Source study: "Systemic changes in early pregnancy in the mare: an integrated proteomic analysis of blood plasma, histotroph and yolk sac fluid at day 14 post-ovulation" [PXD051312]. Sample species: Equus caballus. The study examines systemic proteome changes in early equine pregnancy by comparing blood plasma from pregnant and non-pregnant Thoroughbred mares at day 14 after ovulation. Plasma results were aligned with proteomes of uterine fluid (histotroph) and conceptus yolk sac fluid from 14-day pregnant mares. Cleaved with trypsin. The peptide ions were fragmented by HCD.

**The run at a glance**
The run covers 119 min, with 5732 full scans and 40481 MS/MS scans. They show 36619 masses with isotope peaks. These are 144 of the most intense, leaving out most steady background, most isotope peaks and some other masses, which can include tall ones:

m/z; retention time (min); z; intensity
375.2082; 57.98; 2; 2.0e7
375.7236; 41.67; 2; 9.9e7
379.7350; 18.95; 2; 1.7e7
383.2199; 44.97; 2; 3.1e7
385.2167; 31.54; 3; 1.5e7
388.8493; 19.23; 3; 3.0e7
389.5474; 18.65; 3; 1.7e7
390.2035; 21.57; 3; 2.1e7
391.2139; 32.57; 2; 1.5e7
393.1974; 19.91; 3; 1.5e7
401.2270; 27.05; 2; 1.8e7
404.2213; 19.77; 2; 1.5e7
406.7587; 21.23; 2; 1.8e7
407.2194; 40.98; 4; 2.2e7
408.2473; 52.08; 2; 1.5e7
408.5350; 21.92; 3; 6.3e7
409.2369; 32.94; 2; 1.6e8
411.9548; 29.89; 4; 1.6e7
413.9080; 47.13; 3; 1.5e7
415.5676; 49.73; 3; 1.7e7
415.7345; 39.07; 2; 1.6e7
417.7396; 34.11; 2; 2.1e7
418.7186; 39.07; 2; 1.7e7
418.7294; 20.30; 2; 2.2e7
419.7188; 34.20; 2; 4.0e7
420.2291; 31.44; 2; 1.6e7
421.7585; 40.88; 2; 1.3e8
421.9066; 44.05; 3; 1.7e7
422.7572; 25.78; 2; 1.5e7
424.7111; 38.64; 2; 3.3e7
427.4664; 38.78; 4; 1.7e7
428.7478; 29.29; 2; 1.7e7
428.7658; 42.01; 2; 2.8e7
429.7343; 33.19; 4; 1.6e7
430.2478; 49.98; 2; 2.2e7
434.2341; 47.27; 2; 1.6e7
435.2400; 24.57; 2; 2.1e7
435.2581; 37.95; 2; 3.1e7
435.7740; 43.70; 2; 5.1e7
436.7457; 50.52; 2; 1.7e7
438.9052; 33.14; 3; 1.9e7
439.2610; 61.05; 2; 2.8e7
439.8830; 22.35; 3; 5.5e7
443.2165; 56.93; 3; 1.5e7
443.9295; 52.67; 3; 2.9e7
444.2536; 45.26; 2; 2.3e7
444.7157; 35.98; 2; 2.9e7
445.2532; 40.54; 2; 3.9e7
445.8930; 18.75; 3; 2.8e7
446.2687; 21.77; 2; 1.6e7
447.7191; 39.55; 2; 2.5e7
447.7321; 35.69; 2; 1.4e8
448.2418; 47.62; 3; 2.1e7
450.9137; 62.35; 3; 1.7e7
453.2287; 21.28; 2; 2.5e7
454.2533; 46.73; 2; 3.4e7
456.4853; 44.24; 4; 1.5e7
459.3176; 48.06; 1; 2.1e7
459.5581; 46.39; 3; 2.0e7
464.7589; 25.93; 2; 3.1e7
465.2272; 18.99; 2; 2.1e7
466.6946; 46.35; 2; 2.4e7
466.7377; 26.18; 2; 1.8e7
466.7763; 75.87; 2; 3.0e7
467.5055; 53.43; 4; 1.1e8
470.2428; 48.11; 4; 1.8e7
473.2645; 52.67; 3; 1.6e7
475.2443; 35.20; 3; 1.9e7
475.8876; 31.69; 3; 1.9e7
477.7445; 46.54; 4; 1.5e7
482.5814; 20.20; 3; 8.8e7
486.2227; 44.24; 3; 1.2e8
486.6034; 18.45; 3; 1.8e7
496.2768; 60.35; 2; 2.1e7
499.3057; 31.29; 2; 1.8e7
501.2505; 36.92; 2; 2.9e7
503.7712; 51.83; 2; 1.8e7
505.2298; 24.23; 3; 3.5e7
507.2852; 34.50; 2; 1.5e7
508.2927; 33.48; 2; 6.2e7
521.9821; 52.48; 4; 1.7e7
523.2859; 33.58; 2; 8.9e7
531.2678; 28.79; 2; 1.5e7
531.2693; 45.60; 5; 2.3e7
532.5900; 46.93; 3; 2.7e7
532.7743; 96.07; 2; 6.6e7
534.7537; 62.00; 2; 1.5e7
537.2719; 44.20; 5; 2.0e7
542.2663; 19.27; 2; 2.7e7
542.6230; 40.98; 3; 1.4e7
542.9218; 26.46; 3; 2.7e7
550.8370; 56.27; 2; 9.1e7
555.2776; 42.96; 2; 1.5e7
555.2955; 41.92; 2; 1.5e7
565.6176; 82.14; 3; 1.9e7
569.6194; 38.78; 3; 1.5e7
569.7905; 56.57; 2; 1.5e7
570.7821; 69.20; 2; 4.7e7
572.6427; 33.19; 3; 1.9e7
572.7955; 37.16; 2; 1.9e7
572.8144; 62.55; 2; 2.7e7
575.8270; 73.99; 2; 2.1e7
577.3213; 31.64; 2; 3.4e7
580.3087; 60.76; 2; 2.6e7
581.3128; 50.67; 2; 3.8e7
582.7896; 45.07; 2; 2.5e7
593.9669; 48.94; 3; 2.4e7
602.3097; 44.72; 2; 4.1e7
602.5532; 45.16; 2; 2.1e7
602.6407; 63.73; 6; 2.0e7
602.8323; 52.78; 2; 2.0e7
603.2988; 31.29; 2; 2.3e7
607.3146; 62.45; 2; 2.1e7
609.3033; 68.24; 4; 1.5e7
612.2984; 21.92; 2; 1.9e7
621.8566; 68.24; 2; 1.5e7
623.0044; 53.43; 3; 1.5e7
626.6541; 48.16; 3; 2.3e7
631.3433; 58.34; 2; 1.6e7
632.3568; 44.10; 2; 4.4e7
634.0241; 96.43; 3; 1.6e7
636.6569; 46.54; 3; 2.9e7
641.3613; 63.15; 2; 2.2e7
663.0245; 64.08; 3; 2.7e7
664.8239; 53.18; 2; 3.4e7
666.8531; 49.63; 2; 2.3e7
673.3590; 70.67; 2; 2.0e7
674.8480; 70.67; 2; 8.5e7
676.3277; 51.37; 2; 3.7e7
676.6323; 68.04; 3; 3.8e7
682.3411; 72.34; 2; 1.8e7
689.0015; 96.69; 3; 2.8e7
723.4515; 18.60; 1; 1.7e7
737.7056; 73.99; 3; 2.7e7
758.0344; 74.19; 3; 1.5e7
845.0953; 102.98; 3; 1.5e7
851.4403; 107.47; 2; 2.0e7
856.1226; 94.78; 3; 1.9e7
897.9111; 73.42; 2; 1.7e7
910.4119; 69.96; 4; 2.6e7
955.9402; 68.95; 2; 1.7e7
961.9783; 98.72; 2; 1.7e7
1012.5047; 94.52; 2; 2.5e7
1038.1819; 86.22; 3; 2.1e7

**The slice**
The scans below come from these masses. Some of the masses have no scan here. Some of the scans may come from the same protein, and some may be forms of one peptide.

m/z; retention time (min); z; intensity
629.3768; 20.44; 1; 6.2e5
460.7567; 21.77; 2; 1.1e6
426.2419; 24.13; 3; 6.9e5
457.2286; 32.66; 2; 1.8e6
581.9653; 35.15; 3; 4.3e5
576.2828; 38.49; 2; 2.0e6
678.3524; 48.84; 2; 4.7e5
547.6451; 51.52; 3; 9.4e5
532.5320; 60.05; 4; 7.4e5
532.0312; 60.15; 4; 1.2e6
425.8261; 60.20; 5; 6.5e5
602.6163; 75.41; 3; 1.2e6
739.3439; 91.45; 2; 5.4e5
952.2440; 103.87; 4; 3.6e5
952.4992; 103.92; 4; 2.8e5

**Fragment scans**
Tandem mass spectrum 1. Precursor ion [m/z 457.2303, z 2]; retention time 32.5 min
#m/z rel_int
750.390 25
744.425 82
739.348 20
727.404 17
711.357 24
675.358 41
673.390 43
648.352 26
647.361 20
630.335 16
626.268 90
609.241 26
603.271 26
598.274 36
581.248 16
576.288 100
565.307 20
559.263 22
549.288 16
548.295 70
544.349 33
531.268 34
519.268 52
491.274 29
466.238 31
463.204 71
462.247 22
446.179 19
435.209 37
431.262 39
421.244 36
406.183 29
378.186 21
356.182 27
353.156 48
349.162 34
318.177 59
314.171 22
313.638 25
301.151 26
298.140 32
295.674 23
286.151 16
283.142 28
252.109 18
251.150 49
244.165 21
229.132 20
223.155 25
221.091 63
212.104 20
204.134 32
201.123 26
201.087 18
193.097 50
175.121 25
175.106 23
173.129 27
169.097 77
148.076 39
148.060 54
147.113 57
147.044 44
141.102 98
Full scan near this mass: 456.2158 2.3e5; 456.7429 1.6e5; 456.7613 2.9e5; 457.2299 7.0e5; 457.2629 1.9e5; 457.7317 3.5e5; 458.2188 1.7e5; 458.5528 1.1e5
Fragment annotation: y2 +VG = 175.106 | y8 = 750.390 | b2 +YG = 221.091 | b6 = 626.268 | b6^2+ = 313.638 | b7 +I = 739.348 | b6-NH3 = 609.241 | a2 = 193.097 | a6 = 598.274 | a7 = 711.357
Suggested sequence: YGGPNHIVG, uncertain, 45%

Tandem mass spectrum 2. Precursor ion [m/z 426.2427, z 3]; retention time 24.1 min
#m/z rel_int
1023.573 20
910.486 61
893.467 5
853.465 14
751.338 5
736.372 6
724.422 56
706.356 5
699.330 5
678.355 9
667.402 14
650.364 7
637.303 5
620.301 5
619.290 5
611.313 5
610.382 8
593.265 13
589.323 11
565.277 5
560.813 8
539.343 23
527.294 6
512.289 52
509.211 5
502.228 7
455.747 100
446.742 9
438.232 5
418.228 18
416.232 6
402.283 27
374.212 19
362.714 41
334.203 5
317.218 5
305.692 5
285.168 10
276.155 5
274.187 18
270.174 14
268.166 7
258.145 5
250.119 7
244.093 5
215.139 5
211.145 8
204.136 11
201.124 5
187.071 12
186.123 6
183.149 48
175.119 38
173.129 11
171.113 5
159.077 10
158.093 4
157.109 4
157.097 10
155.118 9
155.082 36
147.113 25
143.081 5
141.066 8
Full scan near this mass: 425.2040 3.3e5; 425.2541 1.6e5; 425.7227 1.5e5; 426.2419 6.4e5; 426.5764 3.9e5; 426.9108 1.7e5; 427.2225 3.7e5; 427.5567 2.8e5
Fragment annotation: y1 +R = 175.119 | y2 +V = 274.187 | y3 +K = 402.283 | y4 +H = 539.343 | y4^2+ = 270.174 | y5 +A = 610.382 | y5^2+ = 305.692 | y6 +G = 667.402 | y6^2+ = 334.203 | y7 +G = 724.422 | y7^2+ = 362.714 | y8 +E = 853.465 | y9 +G = 910.486 | y9^2+ = 455.747 | y10 +L = 1023.573 | y10^2+ = 512.289 | y11^2+ +P = 560.813 | y11^3+ = 374.212 | y12^2+ +G = 589.323 | b2 +VG = 157.097 | y1-H2O = 157.109 | y1-NH3 = 158.093 | y8-H2O^2+ = 418.228 | y9-NH3 = 893.467 | y9-H2O^2+ = 446.742 | internal-GP = 155.082 | internal-GE-CO = 159.077 | internal-LG = 171.113 | internal-PL-CO = 183.149 | internal-GE = 187.071 | internal-PL = 211.145 | internal-GEG = 244.093 | internal-GPL = 268.166
Suggested sequence: VGPLGEGGAHKVR, secure, 99%

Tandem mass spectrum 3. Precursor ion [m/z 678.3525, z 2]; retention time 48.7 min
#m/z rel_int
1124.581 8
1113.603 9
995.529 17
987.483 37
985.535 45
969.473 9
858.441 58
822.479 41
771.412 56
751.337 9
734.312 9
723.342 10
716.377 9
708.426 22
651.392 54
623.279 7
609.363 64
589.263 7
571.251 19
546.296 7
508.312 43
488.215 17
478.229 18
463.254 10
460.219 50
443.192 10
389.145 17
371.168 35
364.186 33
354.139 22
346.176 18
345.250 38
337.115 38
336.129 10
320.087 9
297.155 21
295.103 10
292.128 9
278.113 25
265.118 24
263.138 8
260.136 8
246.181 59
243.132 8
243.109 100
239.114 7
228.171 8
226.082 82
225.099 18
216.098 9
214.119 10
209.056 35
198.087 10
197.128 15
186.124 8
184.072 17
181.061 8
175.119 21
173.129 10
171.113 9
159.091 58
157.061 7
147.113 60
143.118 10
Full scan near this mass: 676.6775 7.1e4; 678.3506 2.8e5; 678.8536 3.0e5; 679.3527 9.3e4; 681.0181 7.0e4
Fragment annotation: y1 +K = 147.113 | y2 +V = 246.181 | y3 +V = 345.250 | y4 +Y = 508.312 | y5 +T = 609.363 | y6 +V = 708.426 | y7 +N = 822.479 | y8 +Y = 985.535 | y9 +Q = 1113.603 | b2 +NQ = 243.109 | b3 +Q = 371.168 | y2-H2O = 228.171 | b2-H2O = 225.099 | b2-NH3 = 226.082 | b3-NH3 = 354.139 | internal-NV-CO = 186.124 | internal-NV = 214.119 | internal-YV = 263.138 | internal-TY = 265.118 | internal-YN = 278.113 | internal-QY = 292.128 | internal-VTY-H2O = 346.176 | internal-VTY = 364.186 | internal-VTYV = 463.254 | internal-YNVT = 478.229
Suggested sequence: NQQYNVTYVVK, secure, 99%

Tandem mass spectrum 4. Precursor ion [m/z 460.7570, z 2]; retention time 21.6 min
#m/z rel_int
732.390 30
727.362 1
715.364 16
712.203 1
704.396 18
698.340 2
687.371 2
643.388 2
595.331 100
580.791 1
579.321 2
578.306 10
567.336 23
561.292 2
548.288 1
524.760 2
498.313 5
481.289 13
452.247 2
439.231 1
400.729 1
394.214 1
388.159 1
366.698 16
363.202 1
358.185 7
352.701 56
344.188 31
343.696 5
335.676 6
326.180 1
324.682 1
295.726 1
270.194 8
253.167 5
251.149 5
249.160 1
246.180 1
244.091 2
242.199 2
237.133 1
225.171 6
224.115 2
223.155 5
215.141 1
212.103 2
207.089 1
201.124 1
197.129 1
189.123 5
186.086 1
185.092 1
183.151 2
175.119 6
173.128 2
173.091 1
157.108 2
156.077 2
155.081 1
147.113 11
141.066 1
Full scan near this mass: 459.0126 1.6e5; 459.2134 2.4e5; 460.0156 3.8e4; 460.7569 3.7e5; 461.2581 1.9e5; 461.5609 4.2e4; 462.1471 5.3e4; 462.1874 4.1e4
Fragment annotation: y2 +IG = 189.123 | y3 +H = 326.180 | b2 +RL = 270.194 | b4 +PN = 481.289 | b5 +N = 595.331 | b6 +H = 732.390 | b6^2+ = 366.698 | y4-NH3^2+ = 212.103 | b2-NH3 = 253.167 | b5-NH3 = 578.306 | b6-NH3 = 715.364 | b6-NH3^2+ = 358.185 | a2 = 242.199 | a5 = 567.336 | a6 = 704.396 | prec-NH3^2+ = 452.247 | internal-HI-CO = 223.155 | internal-HI = 251.149 | internal-LPNN = 439.231
Suggested sequence: RLPNNHIG, probable, 90%

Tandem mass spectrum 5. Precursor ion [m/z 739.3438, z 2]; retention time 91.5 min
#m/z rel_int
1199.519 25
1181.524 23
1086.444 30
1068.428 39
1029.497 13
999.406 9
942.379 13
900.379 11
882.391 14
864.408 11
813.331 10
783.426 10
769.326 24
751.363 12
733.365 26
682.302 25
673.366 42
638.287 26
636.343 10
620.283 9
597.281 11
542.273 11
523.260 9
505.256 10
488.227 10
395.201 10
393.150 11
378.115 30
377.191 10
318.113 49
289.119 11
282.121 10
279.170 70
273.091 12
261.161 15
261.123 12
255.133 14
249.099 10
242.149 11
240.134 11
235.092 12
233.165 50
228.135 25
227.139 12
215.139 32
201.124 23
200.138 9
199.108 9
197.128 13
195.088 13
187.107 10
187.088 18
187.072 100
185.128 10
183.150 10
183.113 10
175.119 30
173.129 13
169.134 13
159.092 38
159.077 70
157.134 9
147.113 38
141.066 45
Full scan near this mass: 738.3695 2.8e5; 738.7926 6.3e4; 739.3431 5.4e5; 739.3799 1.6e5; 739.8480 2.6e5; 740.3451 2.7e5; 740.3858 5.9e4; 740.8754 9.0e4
Fragment annotation: no ion series assigned
Suggested sequence: unidentified

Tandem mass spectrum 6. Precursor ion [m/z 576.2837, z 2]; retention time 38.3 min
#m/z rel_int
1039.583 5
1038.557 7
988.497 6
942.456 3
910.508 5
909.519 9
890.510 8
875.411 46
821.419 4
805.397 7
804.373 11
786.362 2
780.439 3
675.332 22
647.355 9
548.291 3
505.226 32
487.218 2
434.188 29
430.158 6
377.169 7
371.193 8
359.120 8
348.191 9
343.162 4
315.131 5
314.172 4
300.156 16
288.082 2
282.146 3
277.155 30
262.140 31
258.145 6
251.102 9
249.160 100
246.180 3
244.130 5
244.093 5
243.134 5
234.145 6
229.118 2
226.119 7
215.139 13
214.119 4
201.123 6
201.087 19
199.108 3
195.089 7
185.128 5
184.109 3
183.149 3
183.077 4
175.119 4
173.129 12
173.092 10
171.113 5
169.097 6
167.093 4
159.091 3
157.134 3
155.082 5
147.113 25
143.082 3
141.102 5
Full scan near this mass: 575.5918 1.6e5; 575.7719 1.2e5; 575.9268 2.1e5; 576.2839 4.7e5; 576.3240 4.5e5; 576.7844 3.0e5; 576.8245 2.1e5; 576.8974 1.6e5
Fragment annotation: y1 +K = 147.113 | y2 +D = 262.140 | y3 +D = 377.169 | y4 +G = 434.188 | y5 +A = 505.226 | y7 +VA = 675.332 | y8 +E = 804.373 | y9 +A = 875.411 | y10 +L = 988.497 | b2 +YL = 277.155 | b3 +A = 348.191 | y2-H2O = 244.130 | y5-H2O = 487.218 | y8-H2O = 786.362 | a2 = 249.160 | internal-AA = 143.082 | internal-LA-CO = 157.134 | internal-VA = 171.113 | internal-AE-CO = 173.092 | internal-AE-H2O = 183.077 | internal-LA = 185.128 | internal-AE = 201.087 | internal-EV-CO = 201.123 | internal-EV = 229.118 | internal-AGD = 244.093 | internal-AEV-H2O = 282.146 | internal-GDD = 288.082 | internal-AEV = 300.156 | internal-LAE = 314.172 | internal-AAGD = 315.131 | internal-AGDD = 359.120 | internal-AEVA = 371.193
Suggested sequence: YLAEVAAGDDK, secure, 99%

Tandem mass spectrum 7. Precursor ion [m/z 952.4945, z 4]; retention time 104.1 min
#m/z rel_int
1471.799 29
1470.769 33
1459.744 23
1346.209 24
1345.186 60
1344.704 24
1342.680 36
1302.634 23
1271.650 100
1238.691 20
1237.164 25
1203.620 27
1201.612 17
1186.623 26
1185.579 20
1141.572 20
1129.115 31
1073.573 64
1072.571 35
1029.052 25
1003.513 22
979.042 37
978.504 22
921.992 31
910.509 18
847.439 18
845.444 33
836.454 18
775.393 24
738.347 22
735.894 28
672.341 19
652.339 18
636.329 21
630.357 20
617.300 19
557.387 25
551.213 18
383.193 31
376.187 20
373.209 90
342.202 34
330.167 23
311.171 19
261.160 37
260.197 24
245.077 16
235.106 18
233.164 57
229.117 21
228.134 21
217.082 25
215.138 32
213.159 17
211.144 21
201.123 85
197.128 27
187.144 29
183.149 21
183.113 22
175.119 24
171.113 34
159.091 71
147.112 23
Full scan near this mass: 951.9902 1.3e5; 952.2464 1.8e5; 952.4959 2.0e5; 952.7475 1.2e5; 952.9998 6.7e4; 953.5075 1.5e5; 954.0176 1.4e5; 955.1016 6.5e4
Fragment annotation: y1 +K = 147.112 | y2 +L = 260.197 | y3^2+ +L = 187.144 | y5 +PC[Carbamidomethyl] = 630.357 | y11 = 1271.650 | y11^2+ = 636.329 | y12 +A = 1342.680 | y13 +K = 1470.769 | y13^2+ = 735.894 | y17^2+ = 921.992 | y19^2+ +TL = 1029.052 | y20^2+ +S = 1072.571 | y21^2+ +L = 1129.115 | y22^2+ +D = 1186.623 | y23^2+ +T = 1237.164 | y25^2+ +SE = 1345.186 | b2 +LG = 171.113 | b8 = 775.393 | b10 +LD = 1003.513 | b12 +IS = 1203.620 | b4-H2O = 311.171 | internal-ISE = 330.167 | internal-LLD = 342.202 | internal-LTAS = 373.209 | internal-DFL = 376.187
Suggested sequence: LGSAADFLLDISETDLSTLTASIKAPSGRDEPC[Carbamidomethyl]LLK as its M+2 isotope, secure, 99%

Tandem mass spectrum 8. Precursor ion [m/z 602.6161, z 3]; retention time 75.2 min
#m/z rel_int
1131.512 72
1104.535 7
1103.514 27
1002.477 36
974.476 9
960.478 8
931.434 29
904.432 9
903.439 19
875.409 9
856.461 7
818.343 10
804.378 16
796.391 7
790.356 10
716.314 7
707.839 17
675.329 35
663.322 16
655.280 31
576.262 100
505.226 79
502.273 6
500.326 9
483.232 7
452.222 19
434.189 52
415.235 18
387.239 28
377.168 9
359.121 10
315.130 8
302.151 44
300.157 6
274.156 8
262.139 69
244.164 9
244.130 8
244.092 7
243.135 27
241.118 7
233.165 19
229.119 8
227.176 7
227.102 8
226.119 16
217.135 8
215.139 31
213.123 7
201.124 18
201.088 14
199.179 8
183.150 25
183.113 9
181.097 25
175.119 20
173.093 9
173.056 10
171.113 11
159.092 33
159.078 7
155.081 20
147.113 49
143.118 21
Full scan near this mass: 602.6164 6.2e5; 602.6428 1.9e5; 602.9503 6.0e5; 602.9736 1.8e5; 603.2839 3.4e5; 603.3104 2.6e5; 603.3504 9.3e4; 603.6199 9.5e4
Against scan 6, this peptide measures about 654.27 Da heavier. Shared peaks include that scan's y1, y2, y3, y4, y5, y7, y8 and y9. Moved by the same mass: that scan's b2 to 931.434 (b7 here), b3 to 1002.477 (b8 here).
Fragment annotation: y1 +K = 147.113 | y2 +D = 262.139 | y3 +D = 377.168 | y4 +G = 434.189 | y5 +A = 505.226 | y6 +A = 576.262 | y7 +V = 675.329 | y8 +E = 804.378 | y9 +A = 875.409 | b2 +GD = 173.056 | b5 +YYR = 655.280 | b6 +Y = 818.343 | b7 +L = 931.434 | b8 +A = 1002.477 | b9 +E = 1131.512 | y2-H2O = 244.130 | a6 = 790.356 | a7 = 903.439 | a8 = 974.476 | a9 = 1103.514 | internal-VA-CO = 143.118 | internal-VA = 171.113 | internal-AE-CO = 173.093 | internal-AE = 201.088 | internal-EV-CO = 201.124 | internal-EV = 229.119 | internal-AGD = 244.092 | internal-AEV = 300.157 | internal-AAGD = 315.130 | internal-AGDD = 359.121 | internal-YYR = 483.232
Suggested sequence: GDYYRYLAEVAAGDDK, secure, 99%

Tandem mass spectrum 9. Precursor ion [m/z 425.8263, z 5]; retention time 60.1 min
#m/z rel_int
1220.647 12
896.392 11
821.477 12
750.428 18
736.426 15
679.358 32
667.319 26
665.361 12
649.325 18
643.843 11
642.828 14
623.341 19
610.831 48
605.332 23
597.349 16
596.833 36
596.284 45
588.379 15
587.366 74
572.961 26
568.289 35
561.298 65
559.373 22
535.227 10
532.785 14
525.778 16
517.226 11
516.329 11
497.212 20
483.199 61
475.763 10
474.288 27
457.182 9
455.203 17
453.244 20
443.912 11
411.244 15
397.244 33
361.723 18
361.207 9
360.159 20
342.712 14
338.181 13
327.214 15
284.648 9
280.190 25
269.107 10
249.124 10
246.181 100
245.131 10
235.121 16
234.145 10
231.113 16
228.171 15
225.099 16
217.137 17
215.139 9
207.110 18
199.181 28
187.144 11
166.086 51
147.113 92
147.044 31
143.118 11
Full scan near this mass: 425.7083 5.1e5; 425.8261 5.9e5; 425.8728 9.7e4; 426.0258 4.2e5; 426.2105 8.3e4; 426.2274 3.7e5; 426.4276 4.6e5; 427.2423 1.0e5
Fragment annotation: y1 +K = 147.113 | y2 +V = 246.181 | y3 +D = 361.207 | y4 +I = 474.288 | y5 +M = 605.332 | y9^3+ = 338.181 | b6 = 750.428 | b11^2+ = 642.828 | y2-H2O = 228.171 | a2 = 207.110 | internal-AVR = 327.214 | internal-MID = 360.159 | internal-VRFI = 516.329 | internal-PHENG = 535.227
Suggested sequence: YAVRFIPHENGVHMIDVK, probable, 90%

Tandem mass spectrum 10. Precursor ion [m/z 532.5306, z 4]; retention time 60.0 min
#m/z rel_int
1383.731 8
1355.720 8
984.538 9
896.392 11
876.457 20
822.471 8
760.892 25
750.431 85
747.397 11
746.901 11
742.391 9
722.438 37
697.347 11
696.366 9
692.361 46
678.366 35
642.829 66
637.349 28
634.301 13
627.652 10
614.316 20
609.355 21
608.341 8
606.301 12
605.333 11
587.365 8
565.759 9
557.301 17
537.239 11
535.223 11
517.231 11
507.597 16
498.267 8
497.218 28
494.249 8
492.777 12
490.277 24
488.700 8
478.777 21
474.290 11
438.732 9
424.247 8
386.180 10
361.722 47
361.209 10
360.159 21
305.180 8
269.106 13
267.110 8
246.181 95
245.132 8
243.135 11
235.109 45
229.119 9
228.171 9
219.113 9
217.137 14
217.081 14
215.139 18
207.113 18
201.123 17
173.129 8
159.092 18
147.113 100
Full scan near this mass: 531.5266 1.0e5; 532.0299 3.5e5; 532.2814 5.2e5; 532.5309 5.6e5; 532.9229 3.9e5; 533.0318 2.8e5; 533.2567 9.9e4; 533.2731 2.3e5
Fragment annotation: y1 +K = 147.113 | y2 +V = 246.181 | y3 +D = 361.209 | y4 +I = 474.290 | y5 +M = 605.333 | y6 +H = 742.391 | b2 +YA = 235.109 | b4 +VR = 490.277 | b5 +F = 637.349 | b6 +I = 750.431 | b7^2+ +P = 424.247 | b8 +H = 984.538 | b8^2+ = 492.777 | b9^2+ +E = 557.301 | b10^2+ +N = 614.316 | b11^2+ +G = 642.829 | b12 +V = 1383.731 | b12^2+ = 692.361 | b13^2+ +H = 760.892 | b13^3+ = 507.597 | y2-H2O = 228.171 | a2 = 207.113 | a5 = 609.355 | a6 = 722.438 | a12 = 1355.720 | internal-ID-CO = 201.123 | internal-MI-CO = 217.137 | internal-ID = 229.119 | internal-MI = 245.132 | internal-HE = 267.110 | internal-HM = 269.106 | internal-MID = 360.159 | internal-HMID = 497.218 | internal-PHENG = 535.223
Suggested sequence: YAVRFIPHENGVHMIDVK as its M+2 isotope, secure, 99%

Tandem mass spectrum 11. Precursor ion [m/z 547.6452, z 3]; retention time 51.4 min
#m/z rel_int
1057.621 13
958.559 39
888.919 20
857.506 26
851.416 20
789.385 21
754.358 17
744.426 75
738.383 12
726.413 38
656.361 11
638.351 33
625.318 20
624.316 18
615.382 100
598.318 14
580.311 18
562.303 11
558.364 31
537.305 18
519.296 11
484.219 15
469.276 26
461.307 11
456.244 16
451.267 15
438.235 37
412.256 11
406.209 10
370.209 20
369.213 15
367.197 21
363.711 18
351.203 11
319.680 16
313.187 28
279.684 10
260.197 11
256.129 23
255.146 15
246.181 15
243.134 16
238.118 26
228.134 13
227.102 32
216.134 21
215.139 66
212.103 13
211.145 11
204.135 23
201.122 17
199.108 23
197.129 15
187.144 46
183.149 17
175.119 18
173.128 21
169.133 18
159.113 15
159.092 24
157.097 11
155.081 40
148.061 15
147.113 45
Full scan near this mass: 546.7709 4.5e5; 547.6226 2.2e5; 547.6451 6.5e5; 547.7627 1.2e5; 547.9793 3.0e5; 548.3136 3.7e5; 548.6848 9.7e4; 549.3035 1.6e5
Fragment annotation: y1 +K = 147.113 | y2 +V = 246.181 | y4 +SK = 461.307 | y5 +P = 558.364 | y5^2+ = 279.684 | y6 +G = 615.382 | y7 +E = 744.426 | y8 +I = 857.506 | y9 +T = 958.559 | y10 +V = 1057.621 | y7-H2O = 726.413 | y7-H2O^2+ = 363.711 | internal-GPG = 212.103 | internal-PGT-H2O = 238.118 | internal-PGT = 256.129 | internal-PSK = 313.187 | internal-PGTL = 369.213 | internal-GPSK = 370.209 | internal-PSKV = 412.256 | internal-PGTLS = 456.244
Suggested sequence: AGPGTLSVTIEGPSKVK, secure, 99%

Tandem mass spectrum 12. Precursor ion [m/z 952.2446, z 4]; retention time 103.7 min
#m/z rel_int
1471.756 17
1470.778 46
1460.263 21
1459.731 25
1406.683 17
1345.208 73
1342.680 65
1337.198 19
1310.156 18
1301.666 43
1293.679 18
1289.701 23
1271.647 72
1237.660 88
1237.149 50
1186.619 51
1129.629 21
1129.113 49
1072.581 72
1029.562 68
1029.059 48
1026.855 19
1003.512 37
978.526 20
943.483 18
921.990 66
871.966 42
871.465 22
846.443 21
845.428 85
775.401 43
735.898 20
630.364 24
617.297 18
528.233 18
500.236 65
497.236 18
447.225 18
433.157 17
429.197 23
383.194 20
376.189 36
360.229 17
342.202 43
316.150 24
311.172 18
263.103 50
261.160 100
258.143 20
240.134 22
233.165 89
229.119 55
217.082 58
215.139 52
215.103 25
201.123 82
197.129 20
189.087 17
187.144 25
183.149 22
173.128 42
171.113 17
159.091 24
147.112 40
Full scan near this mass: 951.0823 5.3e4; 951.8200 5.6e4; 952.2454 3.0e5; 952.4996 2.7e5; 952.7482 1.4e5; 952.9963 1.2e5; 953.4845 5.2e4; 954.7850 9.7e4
Fragment annotation: y1 +K = 147.112 | y3^2+ +LL = 187.144 | y5 +PC[Carbamidomethyl] = 630.364 | y11 = 1271.647 | y12 +A = 1342.680 | y13 +K = 1470.778 | y13^2+ = 735.898 | y16^2+ +ASI = 871.465 | y17^2+ +T = 921.990 | y18^2+ +L = 978.526 | y19^2+ +T = 1029.059 | y20^2+ +S = 1072.581 | y21^2+ +L = 1129.113 | y22^2+ +D = 1186.619 | y23^2+ +T = 1237.149 | y24^2+ +E = 1301.666 | y25^2+ +S = 1345.208 | b2 +LG = 171.113 | b3 +S = 258.143 | b8 = 775.401 | b10 +LD = 1003.512 | b3-H2O = 240.134 | b4-H2O = 311.172 | b6-H2O = 497.236 | internal-DIS = 316.150 | internal-LLD = 342.202 | internal-DFL = 376.189 | internal-SETD = 433.157 | internal-ADFL = 447.225 | y16^2+ M+1 = 871.966 | y19^2+ M+1 = 1029.562 | y23^2+ M+1 = 1237.660
Suggested sequence: LGSAADFLLDISETDLSTLTASIKAPSGRDEPC[Carbamidomethyl]LLK as its M+1 isotope, secure, 99%

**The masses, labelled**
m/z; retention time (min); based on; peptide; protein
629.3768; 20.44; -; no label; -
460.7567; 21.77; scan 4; RLPNNHIG; FLNB
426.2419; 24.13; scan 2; VGPLGEGGAHKVR; FLNB
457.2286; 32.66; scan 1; YGGPNHIVG (only a guess); FLNB, if the peptide is right
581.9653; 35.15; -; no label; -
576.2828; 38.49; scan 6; YLAEVAAGDDK; YWHAZ
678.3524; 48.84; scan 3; NQQYNVTYVVK; FLNB
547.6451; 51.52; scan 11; AGPGTLSVTIEGPSKVK; FLNB
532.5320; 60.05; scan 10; YAVRFIPHENGVHMIDVK as its M+2 isotope; FLNB
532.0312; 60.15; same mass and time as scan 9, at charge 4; YAVRFIPHENGVHMIDVK; FLNB
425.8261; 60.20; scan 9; YAVRFIPHENGVHMIDVK; FLNB
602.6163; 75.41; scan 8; GDYYRYLAEVAAGDDK; YWHAZ
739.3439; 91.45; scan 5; no label; -
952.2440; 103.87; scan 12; LGSAADFLLDISETDLSTLTASIKAPSGRDEPC[Carbamidomethyl]LLK as its M+1 isotope; FLNB
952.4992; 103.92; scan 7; LGSAADFLLDISETDLSTLTASIKAPSGRDEPC[Carbamidomethyl]LLK as its M+2 isotope; FLNB

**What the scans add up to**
- Scans 2, 3, 4, 7, 9, 10, 11 and 12: 6 peptides of Filamin B (FLNB, A0A5F5PVA4). These scans cover residues 1951-1994, 2216-2228, 2374-2391, 2443-2459 and 2597-2607 of its 2633 residues. Scan 1 may belong here too.
- Scans 6 and 8: 2 peptides of Tyrosine 3-monooxygenase/tryptophan 5-monooxygenase activation protein zeta (YWHAZ, A0A9L0SRR1). These scans cover residues 134-149 of its 256 residues.